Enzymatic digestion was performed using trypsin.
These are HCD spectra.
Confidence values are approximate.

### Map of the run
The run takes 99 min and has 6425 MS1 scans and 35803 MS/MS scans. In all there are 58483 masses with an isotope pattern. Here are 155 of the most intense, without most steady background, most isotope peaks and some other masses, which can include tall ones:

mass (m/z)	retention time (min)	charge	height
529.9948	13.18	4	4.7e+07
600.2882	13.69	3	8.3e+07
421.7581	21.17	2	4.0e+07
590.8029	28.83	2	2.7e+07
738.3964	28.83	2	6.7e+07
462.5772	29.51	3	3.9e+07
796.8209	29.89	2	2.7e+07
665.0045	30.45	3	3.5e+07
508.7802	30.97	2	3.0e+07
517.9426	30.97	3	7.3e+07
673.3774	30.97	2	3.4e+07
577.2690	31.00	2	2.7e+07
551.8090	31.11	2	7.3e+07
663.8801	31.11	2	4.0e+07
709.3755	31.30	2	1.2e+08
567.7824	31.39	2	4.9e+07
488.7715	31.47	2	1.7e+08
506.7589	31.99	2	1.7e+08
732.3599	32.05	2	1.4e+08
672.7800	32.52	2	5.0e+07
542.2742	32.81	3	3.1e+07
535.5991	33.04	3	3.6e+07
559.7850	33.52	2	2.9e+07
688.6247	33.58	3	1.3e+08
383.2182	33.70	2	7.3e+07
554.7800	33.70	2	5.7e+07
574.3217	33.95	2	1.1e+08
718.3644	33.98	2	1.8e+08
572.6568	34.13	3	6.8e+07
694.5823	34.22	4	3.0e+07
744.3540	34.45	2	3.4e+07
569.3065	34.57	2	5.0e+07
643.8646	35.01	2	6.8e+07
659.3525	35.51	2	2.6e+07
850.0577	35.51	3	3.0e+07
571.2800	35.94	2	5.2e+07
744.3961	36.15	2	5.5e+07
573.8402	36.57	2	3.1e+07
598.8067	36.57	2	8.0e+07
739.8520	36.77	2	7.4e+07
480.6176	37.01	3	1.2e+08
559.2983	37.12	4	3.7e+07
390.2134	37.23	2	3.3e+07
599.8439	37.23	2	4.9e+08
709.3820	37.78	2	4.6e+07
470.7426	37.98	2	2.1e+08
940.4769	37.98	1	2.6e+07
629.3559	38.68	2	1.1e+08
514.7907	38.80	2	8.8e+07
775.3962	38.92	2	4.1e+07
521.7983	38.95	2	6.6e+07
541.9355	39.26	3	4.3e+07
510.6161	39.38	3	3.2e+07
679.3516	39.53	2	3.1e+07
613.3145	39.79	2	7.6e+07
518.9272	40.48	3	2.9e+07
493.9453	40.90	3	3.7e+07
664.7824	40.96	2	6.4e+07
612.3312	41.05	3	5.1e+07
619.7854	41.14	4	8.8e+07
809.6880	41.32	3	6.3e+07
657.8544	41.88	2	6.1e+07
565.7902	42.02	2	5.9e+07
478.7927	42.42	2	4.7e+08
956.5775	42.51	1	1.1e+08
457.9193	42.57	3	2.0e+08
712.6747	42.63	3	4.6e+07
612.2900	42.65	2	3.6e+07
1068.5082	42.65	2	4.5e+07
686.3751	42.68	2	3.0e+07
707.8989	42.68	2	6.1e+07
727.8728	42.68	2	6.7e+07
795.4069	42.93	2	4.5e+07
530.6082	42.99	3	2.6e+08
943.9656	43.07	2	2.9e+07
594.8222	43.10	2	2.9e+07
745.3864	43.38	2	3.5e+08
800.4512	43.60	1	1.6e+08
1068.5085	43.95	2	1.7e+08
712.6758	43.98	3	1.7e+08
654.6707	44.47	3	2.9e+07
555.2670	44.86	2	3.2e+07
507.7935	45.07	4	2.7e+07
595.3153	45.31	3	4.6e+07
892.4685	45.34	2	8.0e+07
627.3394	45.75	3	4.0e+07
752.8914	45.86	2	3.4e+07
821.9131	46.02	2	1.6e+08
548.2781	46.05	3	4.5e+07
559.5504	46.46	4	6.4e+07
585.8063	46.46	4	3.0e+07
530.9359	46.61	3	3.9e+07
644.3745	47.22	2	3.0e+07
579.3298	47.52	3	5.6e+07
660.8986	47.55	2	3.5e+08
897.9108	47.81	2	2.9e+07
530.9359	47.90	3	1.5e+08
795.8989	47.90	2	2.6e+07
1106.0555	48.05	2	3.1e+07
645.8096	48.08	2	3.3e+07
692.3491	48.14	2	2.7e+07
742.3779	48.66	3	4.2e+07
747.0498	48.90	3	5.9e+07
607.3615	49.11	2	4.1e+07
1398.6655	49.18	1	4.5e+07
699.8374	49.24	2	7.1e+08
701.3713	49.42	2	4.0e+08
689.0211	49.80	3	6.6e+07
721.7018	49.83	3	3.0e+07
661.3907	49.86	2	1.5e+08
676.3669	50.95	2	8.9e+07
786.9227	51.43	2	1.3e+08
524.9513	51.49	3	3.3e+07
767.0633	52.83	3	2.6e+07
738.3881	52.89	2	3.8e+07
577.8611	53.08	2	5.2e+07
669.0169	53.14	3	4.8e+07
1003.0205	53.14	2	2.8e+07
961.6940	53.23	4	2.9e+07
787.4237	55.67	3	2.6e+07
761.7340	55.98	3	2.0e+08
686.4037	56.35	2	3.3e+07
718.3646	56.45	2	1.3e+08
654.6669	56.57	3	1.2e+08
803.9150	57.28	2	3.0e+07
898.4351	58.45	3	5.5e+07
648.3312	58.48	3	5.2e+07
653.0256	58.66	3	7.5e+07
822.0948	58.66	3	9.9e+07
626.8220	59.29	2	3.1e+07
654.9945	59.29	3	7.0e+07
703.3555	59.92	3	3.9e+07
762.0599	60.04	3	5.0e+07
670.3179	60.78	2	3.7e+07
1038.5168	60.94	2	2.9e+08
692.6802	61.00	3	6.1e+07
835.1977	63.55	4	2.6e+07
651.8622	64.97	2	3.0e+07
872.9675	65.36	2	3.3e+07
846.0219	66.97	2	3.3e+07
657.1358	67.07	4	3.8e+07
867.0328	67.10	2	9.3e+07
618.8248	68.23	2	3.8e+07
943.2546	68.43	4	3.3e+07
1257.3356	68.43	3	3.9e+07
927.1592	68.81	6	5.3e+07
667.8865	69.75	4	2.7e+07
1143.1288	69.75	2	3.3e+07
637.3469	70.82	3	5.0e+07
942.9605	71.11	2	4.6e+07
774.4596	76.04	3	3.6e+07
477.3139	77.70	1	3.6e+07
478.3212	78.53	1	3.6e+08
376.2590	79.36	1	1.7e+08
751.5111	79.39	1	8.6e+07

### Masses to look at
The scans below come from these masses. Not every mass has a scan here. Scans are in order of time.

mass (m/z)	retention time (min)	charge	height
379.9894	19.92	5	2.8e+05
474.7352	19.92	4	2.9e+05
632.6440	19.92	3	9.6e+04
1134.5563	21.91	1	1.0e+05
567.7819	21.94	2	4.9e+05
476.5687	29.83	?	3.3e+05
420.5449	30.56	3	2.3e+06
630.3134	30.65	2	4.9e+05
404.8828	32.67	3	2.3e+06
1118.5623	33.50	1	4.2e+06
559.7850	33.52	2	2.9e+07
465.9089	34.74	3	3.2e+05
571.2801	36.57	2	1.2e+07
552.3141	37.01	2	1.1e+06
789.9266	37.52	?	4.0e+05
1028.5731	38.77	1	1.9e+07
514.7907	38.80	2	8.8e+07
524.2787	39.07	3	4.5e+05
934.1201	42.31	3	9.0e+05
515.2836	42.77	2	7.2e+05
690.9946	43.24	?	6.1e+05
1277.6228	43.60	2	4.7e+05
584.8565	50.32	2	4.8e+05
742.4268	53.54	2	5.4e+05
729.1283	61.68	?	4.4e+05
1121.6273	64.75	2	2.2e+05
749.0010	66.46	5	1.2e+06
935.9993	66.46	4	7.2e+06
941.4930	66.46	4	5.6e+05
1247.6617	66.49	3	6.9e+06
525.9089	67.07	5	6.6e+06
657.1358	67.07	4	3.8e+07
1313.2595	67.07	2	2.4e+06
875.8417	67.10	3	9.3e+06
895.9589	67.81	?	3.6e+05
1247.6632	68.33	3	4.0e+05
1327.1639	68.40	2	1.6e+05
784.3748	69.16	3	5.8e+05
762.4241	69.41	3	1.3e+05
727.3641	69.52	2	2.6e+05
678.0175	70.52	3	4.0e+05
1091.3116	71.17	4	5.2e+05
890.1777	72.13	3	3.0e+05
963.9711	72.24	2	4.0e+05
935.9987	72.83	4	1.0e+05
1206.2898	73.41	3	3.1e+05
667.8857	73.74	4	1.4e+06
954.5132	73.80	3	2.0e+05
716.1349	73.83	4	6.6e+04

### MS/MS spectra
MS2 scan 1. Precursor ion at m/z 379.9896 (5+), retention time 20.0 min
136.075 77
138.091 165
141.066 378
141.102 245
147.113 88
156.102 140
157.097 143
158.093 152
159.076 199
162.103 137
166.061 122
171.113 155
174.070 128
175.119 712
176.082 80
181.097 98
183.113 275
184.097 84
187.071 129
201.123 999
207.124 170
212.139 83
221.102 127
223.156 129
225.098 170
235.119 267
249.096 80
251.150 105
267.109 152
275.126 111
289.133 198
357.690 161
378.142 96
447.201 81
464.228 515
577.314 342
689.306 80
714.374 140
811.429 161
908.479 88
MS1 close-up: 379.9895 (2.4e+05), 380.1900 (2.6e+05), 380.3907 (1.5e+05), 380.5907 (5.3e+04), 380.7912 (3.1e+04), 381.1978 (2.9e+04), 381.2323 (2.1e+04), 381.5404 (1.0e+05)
Peptide candidates:
#1 ADLPTEHHSPPHISAMR - 90%
Fragment ions: 175.119 is y(1)+; 464.228 is y(4)+; 577.314 is y(5)+; 714.374 is y(6)+; 357.690 is y(6)++; 811.429 is y(7)+; 908.479 is y(8)+; 187.071 is b(2)+; 158.093 is y(1)-NH3+; 289.133 is y(2)-NH3+; 447.201 is y(4)-NH3+; 159.076 is a(2)+; 689.306 is PTEHHS internal

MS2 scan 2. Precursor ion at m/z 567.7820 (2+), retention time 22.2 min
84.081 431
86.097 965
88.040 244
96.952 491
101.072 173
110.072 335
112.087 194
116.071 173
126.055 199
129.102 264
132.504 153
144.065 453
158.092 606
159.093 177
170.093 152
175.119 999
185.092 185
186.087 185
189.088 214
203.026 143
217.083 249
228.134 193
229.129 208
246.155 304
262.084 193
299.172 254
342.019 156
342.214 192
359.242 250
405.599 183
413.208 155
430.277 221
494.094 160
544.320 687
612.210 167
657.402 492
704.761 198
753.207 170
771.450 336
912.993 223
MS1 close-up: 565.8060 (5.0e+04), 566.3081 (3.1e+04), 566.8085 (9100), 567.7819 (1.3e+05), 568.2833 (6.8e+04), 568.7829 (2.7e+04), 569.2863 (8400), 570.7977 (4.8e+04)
Peptide candidates:
#1 DTM(ox)NINALAR - 99%
Fragment ions: 175.119 is y(1)+; 246.155 is y(2)+; 359.242 is y(3)+; 430.277 is y(4)+; 544.320 is y(5)+; 657.402 is y(6)+; 771.450 is y(7)+; 217.083 is b(2)+; 158.092 is y(1)-NH3+; 229.129 is y(2)-NH3+; 342.214 is y(3)-NH3+; 88.040 is a(1)+; 189.088 is a(2)+; 186.087 is NA internal; 228.134 is NI internal; 262.084 is M(ox)N internal; 299.172 is INA internal; 86.097 is immonium L/I; 112.087 is immonium R-NH3

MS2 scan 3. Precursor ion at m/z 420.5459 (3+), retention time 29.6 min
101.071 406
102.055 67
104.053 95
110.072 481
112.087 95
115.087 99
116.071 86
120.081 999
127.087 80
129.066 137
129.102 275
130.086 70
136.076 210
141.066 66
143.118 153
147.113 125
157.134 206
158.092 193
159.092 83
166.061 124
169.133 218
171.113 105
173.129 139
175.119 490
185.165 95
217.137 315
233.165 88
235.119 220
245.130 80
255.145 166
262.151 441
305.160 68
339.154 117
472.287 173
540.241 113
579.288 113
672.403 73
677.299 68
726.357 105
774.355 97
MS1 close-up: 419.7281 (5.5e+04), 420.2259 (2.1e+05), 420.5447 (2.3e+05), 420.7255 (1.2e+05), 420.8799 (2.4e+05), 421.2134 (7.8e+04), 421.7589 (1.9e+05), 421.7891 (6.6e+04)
Peptide candidates:
#1 GALMLPHYN(deam)SR - 99%
Fragment ions: 175.119 is y(1)+; 262.151 is y(2)+; 540.241 is y(4)+; 677.299 is y(5)+; 339.154 is y(5)++; 774.355 is y(6)+; 129.066 is b(2)+; 158.092 is y(1)-NH3+; 101.071 is a(2)+; 104.053 is immonium M; 110.072 is immonium H; 112.087 is immonium R-NH3; 136.076 is immonium Y

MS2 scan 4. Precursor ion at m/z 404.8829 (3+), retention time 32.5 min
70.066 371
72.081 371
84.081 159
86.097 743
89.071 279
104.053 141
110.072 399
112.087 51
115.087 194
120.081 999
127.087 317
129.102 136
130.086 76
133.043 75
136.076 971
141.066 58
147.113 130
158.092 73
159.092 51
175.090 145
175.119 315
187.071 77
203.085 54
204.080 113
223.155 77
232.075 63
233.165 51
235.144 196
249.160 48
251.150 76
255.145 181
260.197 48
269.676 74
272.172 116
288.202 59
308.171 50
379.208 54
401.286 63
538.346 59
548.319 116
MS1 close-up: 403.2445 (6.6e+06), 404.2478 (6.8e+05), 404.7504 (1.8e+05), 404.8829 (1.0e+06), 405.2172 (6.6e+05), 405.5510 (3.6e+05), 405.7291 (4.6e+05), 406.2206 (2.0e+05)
Peptide candidates:
#1 AC(cam)AMAGLHILR - 99%
Fragment ions: 175.119 is y(1)+; 288.202 is y(2)+; 401.286 is y(3)+; 538.346 is y(4)+; 269.676 is y(4)++; 232.075 is b(2)+; 158.092 is y(1)-NH3+; 204.080 is a(2)+; 308.171 is GLH internal; 379.208 is AGLH internal; 86.097 is immonium L/I; 104.053 is immonium M; 110.072 is immonium H; 112.087 is immonium R-NH3; 133.043 is immonium C(cam)

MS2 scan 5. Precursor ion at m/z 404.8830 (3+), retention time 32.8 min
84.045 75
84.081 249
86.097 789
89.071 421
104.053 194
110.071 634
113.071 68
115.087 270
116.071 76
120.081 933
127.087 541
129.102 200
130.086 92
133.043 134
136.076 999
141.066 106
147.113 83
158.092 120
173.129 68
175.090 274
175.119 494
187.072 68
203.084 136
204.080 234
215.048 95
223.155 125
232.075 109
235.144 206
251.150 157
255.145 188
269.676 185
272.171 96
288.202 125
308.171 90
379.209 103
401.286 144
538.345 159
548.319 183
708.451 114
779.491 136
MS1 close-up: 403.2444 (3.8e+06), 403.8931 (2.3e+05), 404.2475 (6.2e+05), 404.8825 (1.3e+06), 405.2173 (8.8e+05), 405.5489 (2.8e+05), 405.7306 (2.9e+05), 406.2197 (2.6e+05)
Same precursor as scan 4 and at about the same time. Shared peaks include that scan's b(2)+, y(1)+, y(2)+, y(3)+, y(4)+ and y(4)++.
Peptide candidates:
#1 AC(cam)AMAGLHILR - 99%
Fragment ions: 175.119 is y(1)+; 288.202 is y(2)+; 401.286 is y(3)+; 538.345 is y(4)+; 269.676 is y(4)++; 708.451 is y(6)+; 779.491 is y(7)+; 232.075 is b(2)+; 158.092 is y(1)-NH3+; 204.080 is a(2)+; 308.171 is GLH internal; 379.209 is AGLH internal; 86.097 is immonium L/I; 104.053 is immonium M; 110.071 is immonium H; 133.043 is immonium C(cam)

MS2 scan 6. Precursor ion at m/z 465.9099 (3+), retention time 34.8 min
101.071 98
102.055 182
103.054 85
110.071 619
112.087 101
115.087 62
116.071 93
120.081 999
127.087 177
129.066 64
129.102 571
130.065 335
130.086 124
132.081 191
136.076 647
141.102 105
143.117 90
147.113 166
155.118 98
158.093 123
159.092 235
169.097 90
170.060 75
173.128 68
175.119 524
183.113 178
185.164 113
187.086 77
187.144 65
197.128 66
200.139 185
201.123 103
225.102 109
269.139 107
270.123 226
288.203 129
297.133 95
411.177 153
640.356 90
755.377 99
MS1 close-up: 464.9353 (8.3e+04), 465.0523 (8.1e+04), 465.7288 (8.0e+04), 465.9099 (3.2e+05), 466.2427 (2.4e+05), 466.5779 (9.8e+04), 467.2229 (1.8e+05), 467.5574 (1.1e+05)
Peptide candidates:
#1 QWNLVDTNHLR - 90%
Fragment ions: 175.119 is y(1)+; 288.203 is y(2)+; 640.356 is y(5)+; 755.377 is y(6)+; 158.093 is y(1)-NH3+; 297.133 is b(2)-H2O+; 411.177 is b(3)-H2O+; 101.071 is a(1)+; 110.071 is immonium H; 112.087 is immonium R-NH3; 159.092 is immonium W

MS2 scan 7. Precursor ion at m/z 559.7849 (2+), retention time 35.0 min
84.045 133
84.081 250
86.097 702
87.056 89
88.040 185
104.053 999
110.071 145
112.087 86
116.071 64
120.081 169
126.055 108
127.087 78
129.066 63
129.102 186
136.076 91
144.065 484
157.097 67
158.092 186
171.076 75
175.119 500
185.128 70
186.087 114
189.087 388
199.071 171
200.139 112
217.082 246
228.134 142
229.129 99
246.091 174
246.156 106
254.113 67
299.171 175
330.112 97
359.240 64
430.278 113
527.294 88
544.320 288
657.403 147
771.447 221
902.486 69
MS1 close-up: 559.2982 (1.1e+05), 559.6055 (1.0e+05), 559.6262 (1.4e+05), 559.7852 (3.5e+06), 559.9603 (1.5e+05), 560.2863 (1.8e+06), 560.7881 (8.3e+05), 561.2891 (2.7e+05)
Compared with scan 2, this peptide measures about 15.99 Da lighter. The peaks in common include that scan's b(2)+, y(1)+, y(2)+, y(3)+, y(4)+, y(5)+, y(6)+ and y(7)+.
Peptide candidates:
#1 DTMNINALAR - 99%
Fragment ions: 175.119 is y(1)+; 246.156 is y(2)+; 359.240 is y(3)+; 430.278 is y(4)+; 544.320 is y(5)+; 657.403 is y(6)+; 771.447 is y(7)+; 902.486 is y(8)+; 217.082 is b(2)+; 158.092 is y(1)-NH3+; 229.129 is y(2)-NH3+; 527.294 is y(5)-NH3+; 199.071 is b(2)-H2O+; 330.112 is b(3)-H2O+; 88.040 is a(1)+; 189.087 is a(2)+; 185.128 is AL internal; 186.087 is NA internal; 200.139 is NI-CO internal; 228.134 is NI internal; 246.091 is MN internal; 299.171 is INA internal; 86.097 is immonium L/I; 87.056 is immonium N; 104.053 is immonium M; 112.087 is immonium R-NH3

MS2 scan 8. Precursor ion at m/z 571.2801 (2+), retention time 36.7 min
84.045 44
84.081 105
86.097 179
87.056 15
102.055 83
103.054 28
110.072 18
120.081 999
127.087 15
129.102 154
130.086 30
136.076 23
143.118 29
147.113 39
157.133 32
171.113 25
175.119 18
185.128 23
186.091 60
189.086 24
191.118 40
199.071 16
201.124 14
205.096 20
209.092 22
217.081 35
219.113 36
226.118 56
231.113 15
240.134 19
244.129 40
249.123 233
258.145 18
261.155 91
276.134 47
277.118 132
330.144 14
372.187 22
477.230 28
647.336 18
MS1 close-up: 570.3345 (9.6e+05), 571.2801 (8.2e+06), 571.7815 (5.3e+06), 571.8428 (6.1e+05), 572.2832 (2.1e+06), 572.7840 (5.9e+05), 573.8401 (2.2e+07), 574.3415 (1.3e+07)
Peptide candidates:
#1 FEAFGLSENK - 99%
Fragment ions: 147.113 is y(1)+; 261.155 is y(2)+; 477.230 is y(4)+; 647.336 is y(6)+; 277.118 is b(2)+; 129.102 is y(1)-H2O+; 130.086 is y(1)-NH3+; 244.129 is y(2)-NH3+; 372.187 is y(3)-H2O+; 330.144 is b(3)-H2O+; 249.123 is a(2)+; 143.118 is GL-CO internal; 171.113 is GL internal; 189.086 is SE-CO internal; 191.118 is AF-CO internal; 199.071 is SE-H2O internal; 201.124 is LS internal; 205.096 is FG internal; 217.081 is SE internal; 219.113 is AF internal; 240.134 is GLS-H2O internal; 258.145 is GLS internal; 276.134 is AFG internal; 84.045 is immonium E-H2O; 84.081 is immonium K-NH3; 86.097 is immonium L/I; 87.056 is immonium N; 102.055 is immonium E; 120.081 is immonium F

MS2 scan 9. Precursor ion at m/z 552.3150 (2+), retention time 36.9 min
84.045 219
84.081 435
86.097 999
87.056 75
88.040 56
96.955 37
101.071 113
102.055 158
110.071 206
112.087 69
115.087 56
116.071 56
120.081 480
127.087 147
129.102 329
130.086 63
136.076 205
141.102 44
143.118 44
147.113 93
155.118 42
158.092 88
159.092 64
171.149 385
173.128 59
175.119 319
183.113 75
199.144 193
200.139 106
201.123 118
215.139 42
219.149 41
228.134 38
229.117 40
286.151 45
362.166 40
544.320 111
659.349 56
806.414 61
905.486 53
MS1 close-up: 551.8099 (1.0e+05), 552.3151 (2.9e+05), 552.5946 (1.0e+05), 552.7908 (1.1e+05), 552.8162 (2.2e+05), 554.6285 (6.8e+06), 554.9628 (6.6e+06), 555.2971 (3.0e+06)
Peptide candidates:
#1 VVVFDLQQR - 99%
Fragment ions: 175.119 is y(1)+; 544.320 is y(4)+; 659.349 is y(5)+; 806.414 is y(6)+; 905.486 is y(7)+; 199.144 is b(2)+; 158.092 is y(1)-NH3+; 286.151 is y(2)-NH3+; 171.149 is a(2)+; 201.123 is DL-CO internal; 229.117 is DL internal; 84.045 is immonium Q-NH3; 86.097 is immonium L/I; 88.040 is immonium D; 101.071 is immonium Q; 112.087 is immonium R-NH3; 120.081 is immonium F

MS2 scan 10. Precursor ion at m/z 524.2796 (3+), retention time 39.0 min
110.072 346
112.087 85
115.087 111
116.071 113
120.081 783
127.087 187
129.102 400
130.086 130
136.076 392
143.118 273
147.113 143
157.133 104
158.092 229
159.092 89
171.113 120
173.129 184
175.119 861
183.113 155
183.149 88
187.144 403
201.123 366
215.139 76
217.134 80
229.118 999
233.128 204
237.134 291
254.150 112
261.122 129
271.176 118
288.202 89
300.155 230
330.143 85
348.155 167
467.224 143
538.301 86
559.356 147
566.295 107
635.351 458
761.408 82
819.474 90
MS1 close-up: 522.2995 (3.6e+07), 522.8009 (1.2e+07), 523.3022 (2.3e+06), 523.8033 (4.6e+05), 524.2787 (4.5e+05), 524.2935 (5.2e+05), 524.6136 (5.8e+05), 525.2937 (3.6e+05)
Peptide candidates:
#1 VHTEVPFSDGTILR - 99%
Fragment ions: 175.119 is y(1)+; 288.202 is y(2)+; 559.356 is y(5)+; 761.408 is y(7)+; 237.134 is b(2)+; 467.224 is b(4)+; 566.295 is b(5)+; 158.092 is y(1)-NH3+; 271.176 is y(2)-NH3+; 110.072 is immonium H; 112.087 is immonium R-NH3; 120.081 is immonium F
Probable second peptide in the scan: IDALPYSIR (2+), giving 229.118 is b(2)+; 300.155 is b(3)+; 538.301 is y(4)+; 635.351 is y(5)+; 819.474 is y(7)+

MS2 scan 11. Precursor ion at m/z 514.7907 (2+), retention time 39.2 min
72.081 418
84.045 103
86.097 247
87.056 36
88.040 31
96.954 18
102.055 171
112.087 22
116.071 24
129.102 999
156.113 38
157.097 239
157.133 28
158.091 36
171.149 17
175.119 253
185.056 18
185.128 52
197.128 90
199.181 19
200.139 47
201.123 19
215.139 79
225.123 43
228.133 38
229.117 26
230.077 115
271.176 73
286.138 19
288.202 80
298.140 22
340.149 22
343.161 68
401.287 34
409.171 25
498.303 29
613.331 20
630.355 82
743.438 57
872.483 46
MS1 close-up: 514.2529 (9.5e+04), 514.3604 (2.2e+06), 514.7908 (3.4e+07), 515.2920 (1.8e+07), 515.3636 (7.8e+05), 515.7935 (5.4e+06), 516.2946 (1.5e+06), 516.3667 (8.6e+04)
Peptide candidates:
#1 GVELDNIIR - 95%
Fragment ions: 175.119 is y(1)+; 288.202 is y(2)+; 401.287 is y(3)+; 630.355 is y(5)+; 743.438 is y(6)+; 872.483 is y(7)+; 157.097 is b(2)+; 286.138 is b(3)+; 158.091 is y(1)-NH3+; 271.176 is y(2)-NH3+; 498.303 is y(4)-NH3+; 613.331 is y(5)-NH3+; 129.102 is a(2)+; 200.139 is NI-CO internal; 201.123 is VE-CO internal; 228.133 is NI internal; 229.117 is VE internal; 230.077 is DN internal; 343.161 is LDN internal; 72.081 is immonium V; 84.045 is immonium E-H2O; 86.097 is immonium L/I; 87.056 is immonium N; 88.040 is immonium D; 102.055 is immonium E; 112.087 is immonium R-NH3

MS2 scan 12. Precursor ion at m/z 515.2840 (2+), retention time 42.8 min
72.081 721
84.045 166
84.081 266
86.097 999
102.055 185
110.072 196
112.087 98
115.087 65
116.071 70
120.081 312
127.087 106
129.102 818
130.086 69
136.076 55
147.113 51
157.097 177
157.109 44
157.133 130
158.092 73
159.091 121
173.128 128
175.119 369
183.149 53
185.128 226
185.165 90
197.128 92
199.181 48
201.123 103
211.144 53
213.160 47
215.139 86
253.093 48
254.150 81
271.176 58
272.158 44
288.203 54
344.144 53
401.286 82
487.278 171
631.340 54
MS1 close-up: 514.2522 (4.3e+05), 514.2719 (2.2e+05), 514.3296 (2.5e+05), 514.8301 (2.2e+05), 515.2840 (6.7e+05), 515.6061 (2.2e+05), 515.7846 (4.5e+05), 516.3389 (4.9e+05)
Relative to scan 11, this peptide measures about 0.99 Da heavier. Shared peaks include that scan's b(2)+, y(1)+, y(2)+ and y(3)+. Shifted by that mass: scan 11's y(5)+ to 631.340.
Peptide candidates:
#1 GVELDN(deam)IIR - 98%
Fragment ions: 175.119 is y(1)+; 288.203 is y(2)+; 401.286 is y(3)+; 631.340 is y(5)+; 157.097 is b(2)+; 157.109 is y(1)-H2O+; 158.092 is y(1)-NH3+; 271.176 is y(2)-NH3+; 129.102 is a(2)+; 344.144 is LDN(deam) internal; 72.081 is immonium V; 84.045 is immonium E-H2O; 86.097 is immonium L/I; 102.055 is immonium E; 112.087 is immonium R-NH3

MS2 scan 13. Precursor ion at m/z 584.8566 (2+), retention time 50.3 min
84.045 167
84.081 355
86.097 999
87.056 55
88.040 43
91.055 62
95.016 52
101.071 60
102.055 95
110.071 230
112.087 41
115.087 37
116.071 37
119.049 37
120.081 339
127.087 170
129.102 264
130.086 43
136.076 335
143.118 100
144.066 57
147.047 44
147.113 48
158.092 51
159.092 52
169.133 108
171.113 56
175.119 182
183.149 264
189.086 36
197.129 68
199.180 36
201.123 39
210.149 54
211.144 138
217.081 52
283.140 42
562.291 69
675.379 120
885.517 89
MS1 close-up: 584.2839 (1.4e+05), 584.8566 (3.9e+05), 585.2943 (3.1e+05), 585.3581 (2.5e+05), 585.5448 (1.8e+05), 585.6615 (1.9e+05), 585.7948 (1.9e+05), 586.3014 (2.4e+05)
Peptide candidates:
#1 GLIPILSAASAR - 90%
Fragment ions: 175.119 is y(1)+; 562.291 is y(6)+; 675.379 is y(7)+; 885.517 is y(9)+; 171.113 is b(2)+; 158.092 is y(1)-NH3+; 143.118 is a(2)+; 86.097 is immonium L/I; 112.087 is immonium R-NH3

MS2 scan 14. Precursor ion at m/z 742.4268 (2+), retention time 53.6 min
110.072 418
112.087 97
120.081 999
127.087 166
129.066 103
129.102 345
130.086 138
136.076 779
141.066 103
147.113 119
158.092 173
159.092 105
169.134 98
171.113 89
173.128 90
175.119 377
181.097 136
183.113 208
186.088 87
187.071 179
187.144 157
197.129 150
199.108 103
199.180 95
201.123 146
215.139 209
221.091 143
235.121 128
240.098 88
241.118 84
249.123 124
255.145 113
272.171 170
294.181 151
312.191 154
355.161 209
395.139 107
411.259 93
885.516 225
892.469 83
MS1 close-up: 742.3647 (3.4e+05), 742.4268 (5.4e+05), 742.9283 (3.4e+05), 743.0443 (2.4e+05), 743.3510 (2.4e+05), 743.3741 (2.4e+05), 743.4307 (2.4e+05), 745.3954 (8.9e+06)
Peptide candidates:
#1 GDVTILPTLVVNSR - 60%
#2 something unlisted - 40%
Fragment ions: 175.119 is y(1)+; 885.516 is y(8)+; 158.092 is y(1)-NH3+; 355.161 is b(4)-H2O+; 112.087 is immonium R-NH3

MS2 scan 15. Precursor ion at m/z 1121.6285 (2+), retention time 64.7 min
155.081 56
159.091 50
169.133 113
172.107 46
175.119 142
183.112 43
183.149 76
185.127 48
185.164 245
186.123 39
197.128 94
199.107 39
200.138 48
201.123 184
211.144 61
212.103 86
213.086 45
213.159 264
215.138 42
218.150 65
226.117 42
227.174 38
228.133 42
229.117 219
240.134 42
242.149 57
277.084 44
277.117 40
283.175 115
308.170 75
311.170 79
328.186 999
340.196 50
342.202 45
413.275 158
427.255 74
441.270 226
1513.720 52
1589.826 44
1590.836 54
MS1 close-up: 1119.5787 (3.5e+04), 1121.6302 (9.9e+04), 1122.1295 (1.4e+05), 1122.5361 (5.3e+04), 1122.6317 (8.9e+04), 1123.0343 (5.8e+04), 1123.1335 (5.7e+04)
Peptide candidates:
#1 LVDLVIPVNGPGKFEAFDLAK - 90%
Fragment ions: 218.150 is y(2)+; 1589.826 is y(15)+; 213.159 is b(2)+; 328.186 is b(3)+; 441.270 is b(4)+; 200.138 is y(2)-H2O+; 201.123 is y(2)-NH3+; 185.164 is a(2)+; 413.275 is a(4)+; 155.081 is GP internal; 169.133 is PV-CO internal; 183.149 is IP-CO internal; 185.127 is LA internal; 186.123 is GK internal; 197.128 is PV internal; 211.144 is IP internal; 212.103 is GPG internal; 229.117 is DL internal; 277.117 is FE internal; 283.175 is PGK internal; 311.170 is PVN internal; 340.196 is GPGK internal; 427.255 is VDLV internal; 1590.836 is y(15)+ isotope

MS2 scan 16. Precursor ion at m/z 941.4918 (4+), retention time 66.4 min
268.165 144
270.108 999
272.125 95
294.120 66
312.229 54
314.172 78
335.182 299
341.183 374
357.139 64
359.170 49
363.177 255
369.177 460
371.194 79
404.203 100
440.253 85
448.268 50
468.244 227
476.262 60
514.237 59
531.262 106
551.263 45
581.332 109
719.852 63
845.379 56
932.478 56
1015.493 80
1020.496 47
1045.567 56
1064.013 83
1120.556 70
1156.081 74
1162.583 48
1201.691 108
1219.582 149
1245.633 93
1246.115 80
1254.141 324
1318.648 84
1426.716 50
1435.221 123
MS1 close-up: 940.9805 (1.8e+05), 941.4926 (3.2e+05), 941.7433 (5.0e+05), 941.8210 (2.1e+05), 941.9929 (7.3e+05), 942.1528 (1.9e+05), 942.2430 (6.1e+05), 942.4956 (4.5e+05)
Peptide candidates: no peptide assigned

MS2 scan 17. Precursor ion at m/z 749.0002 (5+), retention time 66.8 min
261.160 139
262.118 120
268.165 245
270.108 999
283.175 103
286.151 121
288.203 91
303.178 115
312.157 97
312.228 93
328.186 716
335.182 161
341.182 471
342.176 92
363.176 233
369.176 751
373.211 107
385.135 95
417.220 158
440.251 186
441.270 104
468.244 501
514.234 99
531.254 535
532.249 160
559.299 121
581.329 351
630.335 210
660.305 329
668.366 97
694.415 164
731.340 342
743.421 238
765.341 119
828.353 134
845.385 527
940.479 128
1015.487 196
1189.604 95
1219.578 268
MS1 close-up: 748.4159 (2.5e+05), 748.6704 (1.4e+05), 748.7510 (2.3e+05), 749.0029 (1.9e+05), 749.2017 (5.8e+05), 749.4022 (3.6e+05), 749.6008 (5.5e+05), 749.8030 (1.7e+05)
Peptide candidates:
#1 LSPGDVVIIPAGHPVAISASSNLNLVGFGINAENNQR - 90%
Fragment ions: 303.178 is y(2)+; 417.220 is y(3)+; 531.254 is y(4)+; 660.305 is y(5)+; 731.340 is y(6)+; 845.385 is y(7)+; 1015.487 is y(9)+; 1219.578 is y(11)+; 668.366 is b(7)+; 286.151 is y(2)-NH3+; 514.234 is y(4)-NH3+; 828.353 is y(7)-NH3+; 262.118 is GFG internal; 268.165 is PVA internal; 270.108 is PGD internal; 312.228 is VVI internal; 342.176 is NLN internal; 363.176 is PAGH internal; 369.176 is PGDV internal; 468.244 is PGDVV internal; 559.299 is PAGHPV internal; 581.329 is PGDVVI internal

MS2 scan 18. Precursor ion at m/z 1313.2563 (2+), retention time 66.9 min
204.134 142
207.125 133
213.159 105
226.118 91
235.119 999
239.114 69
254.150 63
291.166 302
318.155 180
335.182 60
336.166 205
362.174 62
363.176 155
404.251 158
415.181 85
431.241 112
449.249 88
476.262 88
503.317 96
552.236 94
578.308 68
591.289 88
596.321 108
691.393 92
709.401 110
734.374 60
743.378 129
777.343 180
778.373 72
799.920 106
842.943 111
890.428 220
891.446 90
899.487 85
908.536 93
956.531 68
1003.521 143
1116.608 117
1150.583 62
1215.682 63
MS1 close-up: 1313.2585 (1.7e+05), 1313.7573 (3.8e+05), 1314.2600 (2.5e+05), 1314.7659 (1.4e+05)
Peptide candidates:
#1 AKPHTIFLPQHIDADLILVVLSGK - 90%
Fragment ions: 204.134 is y(2)+; 291.166 is y(3)+; 404.251 is y(4)+; 503.317 is y(5)+; 908.536 is b(8)+; 842.943 is b(15)++; 899.487 is b(16)++; 318.155 is PHT-H2O internal; 336.166 is PHT internal; 363.176 is PQH internal; 415.181 is IDAD internal; 449.249 is PHTI internal; 476.262 is LPQH internal; 591.289 is PQHID internal; 596.321 is PHTIF internal; 709.401 is PHTIFL internal

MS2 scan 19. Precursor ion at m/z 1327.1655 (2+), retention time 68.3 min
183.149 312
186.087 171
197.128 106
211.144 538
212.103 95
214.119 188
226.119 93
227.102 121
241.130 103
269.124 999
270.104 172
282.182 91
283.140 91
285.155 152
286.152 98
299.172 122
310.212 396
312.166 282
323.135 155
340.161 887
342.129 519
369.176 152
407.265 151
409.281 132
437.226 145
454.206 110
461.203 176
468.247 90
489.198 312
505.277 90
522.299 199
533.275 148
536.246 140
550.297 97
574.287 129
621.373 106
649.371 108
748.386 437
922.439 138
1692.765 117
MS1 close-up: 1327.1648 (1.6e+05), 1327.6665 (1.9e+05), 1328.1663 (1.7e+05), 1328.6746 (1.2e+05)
Peptide candidates:
#1 VNPGNAPLVVGQLLDDEC(pam)PEDFIK - 40%
#2 something unlisted - 60%
Fragment ions: 407.265 is y(3)+; 522.299 is y(4)+; 748.386 is y(6)+; 922.439 is y(7)+; 1692.765 is y(14)+; 214.119 is b(2)+; 536.246 is b(6)-NH3+

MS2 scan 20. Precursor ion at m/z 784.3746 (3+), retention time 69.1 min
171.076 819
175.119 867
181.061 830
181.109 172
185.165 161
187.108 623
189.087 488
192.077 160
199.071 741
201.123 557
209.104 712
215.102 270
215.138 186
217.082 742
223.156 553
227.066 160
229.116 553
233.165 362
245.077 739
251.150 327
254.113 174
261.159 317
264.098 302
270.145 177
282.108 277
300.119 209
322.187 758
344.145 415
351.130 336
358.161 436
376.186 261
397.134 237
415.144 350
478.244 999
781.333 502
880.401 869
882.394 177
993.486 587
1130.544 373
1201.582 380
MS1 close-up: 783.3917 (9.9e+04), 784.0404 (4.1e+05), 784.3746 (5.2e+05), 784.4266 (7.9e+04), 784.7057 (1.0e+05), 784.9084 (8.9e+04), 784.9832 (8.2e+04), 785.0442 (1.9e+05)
Peptide candidates:
#1 ESTDVEDLFIAHIVGMDTMAR at M+1 - 90%
Fragment ions: 175.119 is y(1)+; 478.244 is y(4)+; 781.333 is y(7)+; 880.401 is y(8)+; 993.486 is y(9)+; 1130.544 is y(10)+; 1201.582 is y(11)+; 217.082 is b(2)+; 199.071 is b(2)-H2O+; 300.119 is b(3)-H2O+; 415.144 is b(4)-H2O+; 189.087 is a(2)+; 322.187 is IAH internal; 344.145 is DVE internal; 358.161 is EDL internal; 376.186 is DLF internal

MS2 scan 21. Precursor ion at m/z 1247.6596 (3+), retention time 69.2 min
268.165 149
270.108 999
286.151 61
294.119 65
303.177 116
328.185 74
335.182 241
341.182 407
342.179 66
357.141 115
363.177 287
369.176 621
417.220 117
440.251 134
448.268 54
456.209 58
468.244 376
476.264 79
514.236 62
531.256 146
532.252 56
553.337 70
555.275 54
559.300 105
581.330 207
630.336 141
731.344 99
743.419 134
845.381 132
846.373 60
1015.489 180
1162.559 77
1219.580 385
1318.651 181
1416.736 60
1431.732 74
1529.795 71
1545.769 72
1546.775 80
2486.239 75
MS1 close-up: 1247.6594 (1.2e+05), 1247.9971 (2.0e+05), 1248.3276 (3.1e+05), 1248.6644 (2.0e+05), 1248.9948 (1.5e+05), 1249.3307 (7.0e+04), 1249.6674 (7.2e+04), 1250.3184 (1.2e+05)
Same neutral mass as scan 17, at another charge, but 2 min later. Recurring here: that scan's y(2)+, y(3)+, y(6)+, y(7)+, y(9)+ and y(11)+.
Peptide candidates:
#1 LSPGDVVIIPAGHPVAISASSNLNLVGFGINAENNQR - 90%
Fragment ions: 303.177 is y(2)+; 417.220 is y(3)+; 731.344 is y(6)+; 845.381 is y(7)+; 1015.489 is y(9)+; 1162.559 is y(10)+; 1219.580 is y(11)+; 1318.651 is y(12)+; 1431.732 is y(13)+; 1545.769 is y(14)+; 286.151 is y(2)-NH3+; 514.236 is y(4)-NH3+; 268.165 is PVA internal; 270.108 is PGD internal; 342.179 is NLN internal; 357.141 is SPGD internal; 363.177 is PAGH internal; 369.176 is PGDV internal; 468.244 is PGDVV internal; 559.300 is PAGHPV internal; 581.330 is PGDVVI internal; 1546.775 is y(14)+ isotope

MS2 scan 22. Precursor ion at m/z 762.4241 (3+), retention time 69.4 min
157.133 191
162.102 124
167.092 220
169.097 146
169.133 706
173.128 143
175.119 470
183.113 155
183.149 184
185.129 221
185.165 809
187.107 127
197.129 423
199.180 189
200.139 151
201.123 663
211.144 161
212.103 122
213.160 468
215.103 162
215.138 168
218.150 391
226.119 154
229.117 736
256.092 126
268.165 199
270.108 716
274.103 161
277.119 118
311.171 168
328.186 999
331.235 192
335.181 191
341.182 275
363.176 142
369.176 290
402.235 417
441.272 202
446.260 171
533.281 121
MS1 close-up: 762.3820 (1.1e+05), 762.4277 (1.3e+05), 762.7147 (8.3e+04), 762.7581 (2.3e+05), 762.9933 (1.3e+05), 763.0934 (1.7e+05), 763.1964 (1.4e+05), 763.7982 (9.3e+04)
Peptide candidates: no peptide assigned

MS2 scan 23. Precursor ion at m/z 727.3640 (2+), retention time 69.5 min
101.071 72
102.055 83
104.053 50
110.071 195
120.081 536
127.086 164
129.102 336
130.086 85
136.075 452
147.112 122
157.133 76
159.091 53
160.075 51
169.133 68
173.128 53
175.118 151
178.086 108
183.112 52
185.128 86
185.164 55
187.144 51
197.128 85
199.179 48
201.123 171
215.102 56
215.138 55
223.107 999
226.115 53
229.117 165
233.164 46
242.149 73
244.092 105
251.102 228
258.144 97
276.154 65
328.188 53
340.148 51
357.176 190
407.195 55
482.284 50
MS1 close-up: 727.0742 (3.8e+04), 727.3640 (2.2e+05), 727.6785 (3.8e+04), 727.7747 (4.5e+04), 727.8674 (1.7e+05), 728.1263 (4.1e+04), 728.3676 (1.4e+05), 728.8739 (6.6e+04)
Peptide candidates:
#1 SYVDLLQDLMEK - 90%
Fragment ions: 147.112 is y(1)+; 276.154 is y(2)+; 407.195 is y(3)+; 251.102 is b(2)+; 129.102 is y(1)-H2O+; 130.086 is y(1)-NH3+; 258.144 is y(2)-H2O+; 223.107 is a(2)+; 328.188 is VDL internal; 357.176 is LQD internal; 101.071 is immonium Q; 102.055 is immonium E; 104.053 is immonium M; 136.075 is immonium Y

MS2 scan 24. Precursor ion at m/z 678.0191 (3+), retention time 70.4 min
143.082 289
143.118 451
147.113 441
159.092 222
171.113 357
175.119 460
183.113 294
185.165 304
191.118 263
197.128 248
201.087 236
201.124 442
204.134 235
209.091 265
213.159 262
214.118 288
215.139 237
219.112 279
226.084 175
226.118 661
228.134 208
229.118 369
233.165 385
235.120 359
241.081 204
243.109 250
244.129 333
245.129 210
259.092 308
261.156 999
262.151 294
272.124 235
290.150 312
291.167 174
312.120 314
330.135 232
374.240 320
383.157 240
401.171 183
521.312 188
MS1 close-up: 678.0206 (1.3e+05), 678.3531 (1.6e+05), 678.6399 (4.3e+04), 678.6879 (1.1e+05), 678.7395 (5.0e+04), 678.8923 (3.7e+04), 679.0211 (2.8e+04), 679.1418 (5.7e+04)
Peptide candidates:
#1 VSNQAGLEAAVEEAAAFLNK - 60%
#2 something unlisted - 40%
Fragment ions: 147.113 is y(1)+; 261.156 is y(2)+; 374.240 is y(3)+; 521.312 is y(4)+; 244.129 is y(2)-NH3+

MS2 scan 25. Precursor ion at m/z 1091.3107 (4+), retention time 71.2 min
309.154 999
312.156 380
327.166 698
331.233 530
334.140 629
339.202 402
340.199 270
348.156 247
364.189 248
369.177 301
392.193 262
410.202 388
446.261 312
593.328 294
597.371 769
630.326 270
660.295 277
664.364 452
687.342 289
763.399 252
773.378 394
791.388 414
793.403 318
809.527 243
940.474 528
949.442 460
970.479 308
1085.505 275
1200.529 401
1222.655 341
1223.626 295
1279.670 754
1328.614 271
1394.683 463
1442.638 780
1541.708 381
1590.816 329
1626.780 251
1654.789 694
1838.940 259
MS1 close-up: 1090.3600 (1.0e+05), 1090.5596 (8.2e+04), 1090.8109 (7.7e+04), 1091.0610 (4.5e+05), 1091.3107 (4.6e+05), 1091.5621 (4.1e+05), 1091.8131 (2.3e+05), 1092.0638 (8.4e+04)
Peptide candidates:
#1 LPAGTTSYLVNQDDEEDLRLVDLVIPVN(deam)GPGKFEAFDLAK at M+2 - 90%
Fragment ions: 331.233 is y(3)+; 446.261 is y(4)+; 593.328 is y(5)+; 664.364 is y(6)+; 793.403 is y(7)+; 940.474 is y(8)+; 1222.655 is y(11)+; 1279.670 is y(12)+; 1394.683 is y(13)+; 1590.816 is y(15)+; 339.202 is b(4)+; 791.388 is b(8)+; 773.378 is b(8)-H2O+; 763.399 is a(8)+; 312.156 is PVN(deam) internal; 327.166 is PAGT internal; 334.140 is AFD internal; 340.199 is GPGK internal; 348.156 is FEA internal; 364.189 is SYL internal; 369.177 is PVN(deam)G internal; 630.326 is PGKFEA internal

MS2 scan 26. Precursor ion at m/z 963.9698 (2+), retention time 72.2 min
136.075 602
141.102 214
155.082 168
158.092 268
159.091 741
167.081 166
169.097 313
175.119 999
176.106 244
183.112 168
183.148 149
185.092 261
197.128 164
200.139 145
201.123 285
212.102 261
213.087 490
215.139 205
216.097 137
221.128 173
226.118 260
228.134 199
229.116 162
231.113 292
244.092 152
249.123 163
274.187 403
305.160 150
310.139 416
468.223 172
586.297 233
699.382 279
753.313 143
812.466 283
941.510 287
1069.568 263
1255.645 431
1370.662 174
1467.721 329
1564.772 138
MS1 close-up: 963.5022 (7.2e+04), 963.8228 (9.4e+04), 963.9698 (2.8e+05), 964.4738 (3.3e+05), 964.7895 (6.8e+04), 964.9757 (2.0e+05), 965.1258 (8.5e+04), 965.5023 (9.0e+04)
Peptide candidates:
#1 FTNPPDWQEILTYFR - 99%
Fragment ions: 175.119 is y(1)+; 586.297 is y(4)+; 699.382 is y(5)+; 812.466 is y(6)+; 941.510 is y(7)+; 1069.568 is y(8)+; 1255.645 is y(9)+; 1370.662 is y(10)+; 1467.721 is y(11)+; 1564.772 is y(12)+; 249.123 is b(2)+; 158.092 is y(1)-NH3+; 305.160 is y(2)-NH3+; 468.223 is y(3)-NH3+; 231.113 is b(2)-H2O+; 221.128 is a(2)+; 185.092 is PD-CO internal; 197.128 is LT-H2O internal; 212.102 is NP internal; 213.087 is PD internal; 215.139 is LT internal; 216.097 is TN internal; 310.139 is PPD internal; 136.075 is immonium Y; 159.091 is immonium W

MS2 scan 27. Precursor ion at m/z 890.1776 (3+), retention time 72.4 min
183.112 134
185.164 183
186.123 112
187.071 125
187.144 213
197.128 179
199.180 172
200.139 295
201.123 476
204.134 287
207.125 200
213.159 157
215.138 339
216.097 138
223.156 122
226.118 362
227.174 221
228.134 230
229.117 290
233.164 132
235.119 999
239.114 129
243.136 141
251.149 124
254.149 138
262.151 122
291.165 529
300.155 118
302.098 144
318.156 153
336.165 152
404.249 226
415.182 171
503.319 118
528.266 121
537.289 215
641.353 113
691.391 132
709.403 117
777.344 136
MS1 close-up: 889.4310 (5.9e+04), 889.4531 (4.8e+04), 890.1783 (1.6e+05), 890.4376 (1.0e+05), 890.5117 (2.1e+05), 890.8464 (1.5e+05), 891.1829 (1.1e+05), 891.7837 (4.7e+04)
Peptide candidates: not identified

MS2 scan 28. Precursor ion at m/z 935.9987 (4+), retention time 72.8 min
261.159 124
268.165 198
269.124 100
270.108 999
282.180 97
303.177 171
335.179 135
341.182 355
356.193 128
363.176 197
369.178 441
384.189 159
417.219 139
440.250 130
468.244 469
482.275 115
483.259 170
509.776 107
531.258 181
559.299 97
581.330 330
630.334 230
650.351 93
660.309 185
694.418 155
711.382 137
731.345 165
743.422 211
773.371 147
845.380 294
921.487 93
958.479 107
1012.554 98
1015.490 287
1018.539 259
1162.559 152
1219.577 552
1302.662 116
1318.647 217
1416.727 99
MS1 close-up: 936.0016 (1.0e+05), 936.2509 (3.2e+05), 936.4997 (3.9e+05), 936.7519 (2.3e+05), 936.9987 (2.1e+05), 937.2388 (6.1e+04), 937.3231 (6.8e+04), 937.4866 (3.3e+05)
The same neutral mass as scan 17, in a different charge state, but 6 min later. Shared peaks include scan 17's y(2)+, y(3)+, y(4)+, y(5)+, y(6)+, y(7)+, y(9)+ and y(11)+.
Peptide candidates:
#1 LSPGDVVIIPAGHPVAISASSNLNLVGFGINAENNQR - 90%
Fragment ions: 303.177 is y(2)+; 417.219 is y(3)+; 531.258 is y(4)+; 660.309 is y(5)+; 731.345 is y(6)+; 845.380 is y(7)+; 958.479 is y(8)+; 1015.490 is y(9)+; 1162.559 is y(10)+; 1219.577 is y(11)+; 1318.647 is y(12)+; 1302.662 is y(25)-H2O++; 650.351 is b(7)-H2O+; 268.165 is PVA internal; 270.108 is PGD internal; 282.180 is IPA internal; 356.193 is GINA internal; 363.176 is PAGH internal; 369.178 is PGDV internal; 468.244 is PGDVV internal; 559.299 is PAGHPV internal; 581.330 is PGDVVI internal

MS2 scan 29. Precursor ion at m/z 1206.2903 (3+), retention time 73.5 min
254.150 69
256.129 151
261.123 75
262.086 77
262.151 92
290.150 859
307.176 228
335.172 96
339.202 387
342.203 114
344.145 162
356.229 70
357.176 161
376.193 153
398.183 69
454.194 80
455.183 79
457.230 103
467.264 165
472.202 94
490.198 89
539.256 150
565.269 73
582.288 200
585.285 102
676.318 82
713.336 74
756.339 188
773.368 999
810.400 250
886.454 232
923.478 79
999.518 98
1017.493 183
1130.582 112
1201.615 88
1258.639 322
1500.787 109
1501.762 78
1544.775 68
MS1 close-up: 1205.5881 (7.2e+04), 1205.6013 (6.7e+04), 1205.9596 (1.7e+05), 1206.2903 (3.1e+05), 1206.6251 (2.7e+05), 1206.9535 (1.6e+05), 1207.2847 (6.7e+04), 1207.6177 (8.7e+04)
Peptide candidates:
#1 KNPQLQDLDIFVNYVEIKEGSLWLPHYNSR at M+1 - 45%
#2 KN(deam)PQLQDLDIFVNYVEIKEGSLWLPHYNSR - 10%
#3 something unlisted - 45%
Fragment ions (best match): 262.151 is y(2)+; 376.193 is y(3)+; 539.256 is y(4)+; 676.318 is y(5)+; 773.368 is y(6)+; 886.454 is y(7)+; 756.339 is y(6)-NH3+; 339.202 is PQL internal; 342.203 is LDI internal; 344.145 is DLD internal; 357.176 is LQD internal; 398.183 is PHY internal; 457.230 is DLDI internal; 467.264 is PQLQ internal; 472.202 is QDLD internal; 582.288 is PQLQD internal

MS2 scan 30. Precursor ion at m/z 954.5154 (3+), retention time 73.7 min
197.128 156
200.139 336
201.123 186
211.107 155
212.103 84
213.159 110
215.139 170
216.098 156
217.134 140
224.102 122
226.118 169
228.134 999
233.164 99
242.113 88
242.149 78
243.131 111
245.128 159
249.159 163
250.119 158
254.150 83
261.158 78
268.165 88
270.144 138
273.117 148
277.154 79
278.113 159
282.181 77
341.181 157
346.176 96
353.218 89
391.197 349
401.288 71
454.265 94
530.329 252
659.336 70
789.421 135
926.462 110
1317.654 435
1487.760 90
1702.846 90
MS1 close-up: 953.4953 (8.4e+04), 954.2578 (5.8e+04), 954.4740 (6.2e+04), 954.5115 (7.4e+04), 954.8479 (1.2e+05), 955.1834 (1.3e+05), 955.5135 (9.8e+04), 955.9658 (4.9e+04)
Peptide candidates:
#1 INYLATSVIALSQGIPFFHSGDEILR - 90%
Fragment ions: 401.288 is y(3)+; 530.329 is y(4)+; 789.421 is y(7)+; 926.462 is y(8)+; 1317.654 is y(11)+; 659.336 is y(11)++; 1487.760 is y(13)+; 1702.846 is y(15)+; 228.134 is b(2)+; 391.197 is b(3)+; 211.107 is b(2)-NH3+; 200.139 is a(2)+; 201.123 is LS internal; 213.159 is VI internal; 215.139 is EI-CO internal; 216.098 is SQ internal; 217.134 is PF-CO internal; 243.131 is EI internal; 245.128 is PF internal; 249.159 is YL-CO internal; 250.119 is NY-CO internal; 268.165 is GIP internal; 273.117 is SQG internal; 277.154 is YL internal; 278.113 is NY internal

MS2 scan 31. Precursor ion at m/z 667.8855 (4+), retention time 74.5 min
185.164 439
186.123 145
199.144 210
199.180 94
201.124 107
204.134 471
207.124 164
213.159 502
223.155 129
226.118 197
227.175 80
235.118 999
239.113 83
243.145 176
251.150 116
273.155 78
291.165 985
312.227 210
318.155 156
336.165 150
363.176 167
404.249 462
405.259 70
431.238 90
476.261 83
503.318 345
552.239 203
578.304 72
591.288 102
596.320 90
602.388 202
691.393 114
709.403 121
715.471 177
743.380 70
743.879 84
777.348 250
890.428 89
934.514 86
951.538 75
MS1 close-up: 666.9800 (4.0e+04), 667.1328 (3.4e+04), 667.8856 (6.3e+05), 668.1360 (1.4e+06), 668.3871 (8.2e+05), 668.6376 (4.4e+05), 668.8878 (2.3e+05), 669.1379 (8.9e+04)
Peptide candidates:
#1 (carb)-AKPHTIFLPQHIDADLILVVLSGK - 25%
#2 AK(carb)PHTIFLPQHIDADLILVVLSGK - 15%
#3 something unlisted - 60%
Fragment ions (best match): 204.134 is y(2)+; 291.165 is y(3)+; 404.249 is y(4)+; 503.318 is y(5)+; 602.388 is y(6)+; 715.471 is y(7)+; 243.145 is b(2)+; 578.304 is b(5)+; 691.393 is b(6)+; 951.538 is b(8)+; 186.123 is y(2)-H2O+; 273.155 is y(3)-H2O+; 226.118 is b(2)-NH3+; 934.514 is b(8)-NH3+; 185.164 is LV-CO internal; 199.144 is VV internal; 199.180 is LI-CO internal; 201.124 is LS internal; 207.124 is PH-CO internal; 213.159 is LV internal; 223.155 is HI-CO internal; 227.175 is LI internal; 235.118 is PH internal; 239.113 is HT internal; 251.150 is HI internal; 312.227 is LVV internal; 318.155 is PHT-H2O internal; 336.165 is PHT internal; 363.176 is PQH internal; 476.261 is LPQH internal; 591.288 is PQHID internal; 596.320 is PHTIF internal; 709.403 is PHTIFL internal

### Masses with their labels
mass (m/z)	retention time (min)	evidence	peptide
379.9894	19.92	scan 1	ADLPTEHHSPPHISAMR
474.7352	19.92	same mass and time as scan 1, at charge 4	ADLPTEHHSPPHISAMR
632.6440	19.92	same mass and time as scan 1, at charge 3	ADLPTEHHSPPHISAMR
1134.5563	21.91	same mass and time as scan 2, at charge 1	DTM(ox)NINALAR
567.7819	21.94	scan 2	DTM(ox)NINALAR
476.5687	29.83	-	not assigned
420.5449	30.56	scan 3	GALMLPHYN(deam)SR
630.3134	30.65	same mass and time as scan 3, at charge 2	GALMLPHYN(deam)SR
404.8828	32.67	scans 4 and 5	AC(cam)AMAGLHILR
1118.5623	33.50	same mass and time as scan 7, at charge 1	DTMNINALAR
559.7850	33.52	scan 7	DTMNINALAR
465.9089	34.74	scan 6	QWNLVDTNHLR
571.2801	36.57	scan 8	FEAFGLSENK
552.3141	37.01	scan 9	VVVFDLQQR
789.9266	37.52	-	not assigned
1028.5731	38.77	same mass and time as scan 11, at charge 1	GVELDNIIR
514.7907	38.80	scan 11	GVELDNIIR
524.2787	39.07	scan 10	VHTEVPFSDGTILR
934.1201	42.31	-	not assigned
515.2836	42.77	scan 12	GVELDN(deam)IIR
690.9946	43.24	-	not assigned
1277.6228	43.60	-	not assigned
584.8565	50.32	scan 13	GLIPILSAASAR
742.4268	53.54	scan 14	GDVTILPTLVVNSR (uncertain)
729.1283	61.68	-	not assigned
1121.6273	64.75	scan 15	LVDLVIPVNGPGKFEAFDLAK
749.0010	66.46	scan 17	LSPGDVVIIPAGHPVAISASSNLNLVGFGINAENNQR
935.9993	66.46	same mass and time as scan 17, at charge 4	LSPGDVVIIPAGHPVAISASSNLNLVGFGINAENNQR
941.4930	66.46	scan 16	not assigned
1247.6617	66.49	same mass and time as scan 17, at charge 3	LSPGDVVIIPAGHPVAISASSNLNLVGFGINAENNQR
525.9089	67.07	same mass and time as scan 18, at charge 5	AKPHTIFLPQHIDADLILVVLSGK
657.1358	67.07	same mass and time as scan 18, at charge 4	AKPHTIFLPQHIDADLILVVLSGK
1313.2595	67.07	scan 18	AKPHTIFLPQHIDADLILVVLSGK
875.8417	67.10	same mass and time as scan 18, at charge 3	AKPHTIFLPQHIDADLILVVLSGK
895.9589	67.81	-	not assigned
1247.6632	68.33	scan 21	LSPGDVVIIPAGHPVAISASSNLNLVGFGINAENNQR
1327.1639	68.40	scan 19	VNPGNAPLVVGQLLDDEC(pam)PEDFIK (only a guess)
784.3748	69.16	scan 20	ESTDVEDLFIAHIVGMDTMAR at M+1
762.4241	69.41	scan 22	not assigned
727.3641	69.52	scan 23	SYVDLLQDLMEK
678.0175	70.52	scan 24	VSNQAGLEAAVEEAAAFLNK (uncertain)
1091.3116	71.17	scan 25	LPAGTTSYLVNQDDEEDLRLVDLVIPVN(deam)GPGKFEAFDLAK at M+2
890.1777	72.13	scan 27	not assigned
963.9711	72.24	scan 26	FTNPPDWQEILTYFR
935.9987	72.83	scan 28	LSPGDVVIIPAGHPVAISASSNLNLVGFGINAENNQR
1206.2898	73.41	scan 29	KNPQLQDLDIFVNYVEIKEGSLWLPHYNSR at M+1 (only a guess)
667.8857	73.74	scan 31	(carb)-AKPHTIFLPQHIDADLILVVLSGK (only a guess)
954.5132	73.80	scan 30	INYLATSVIALSQGIPFFHSGDEILR
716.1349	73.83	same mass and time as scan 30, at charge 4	INYLATSVIALSQGIPFFHSGDEILR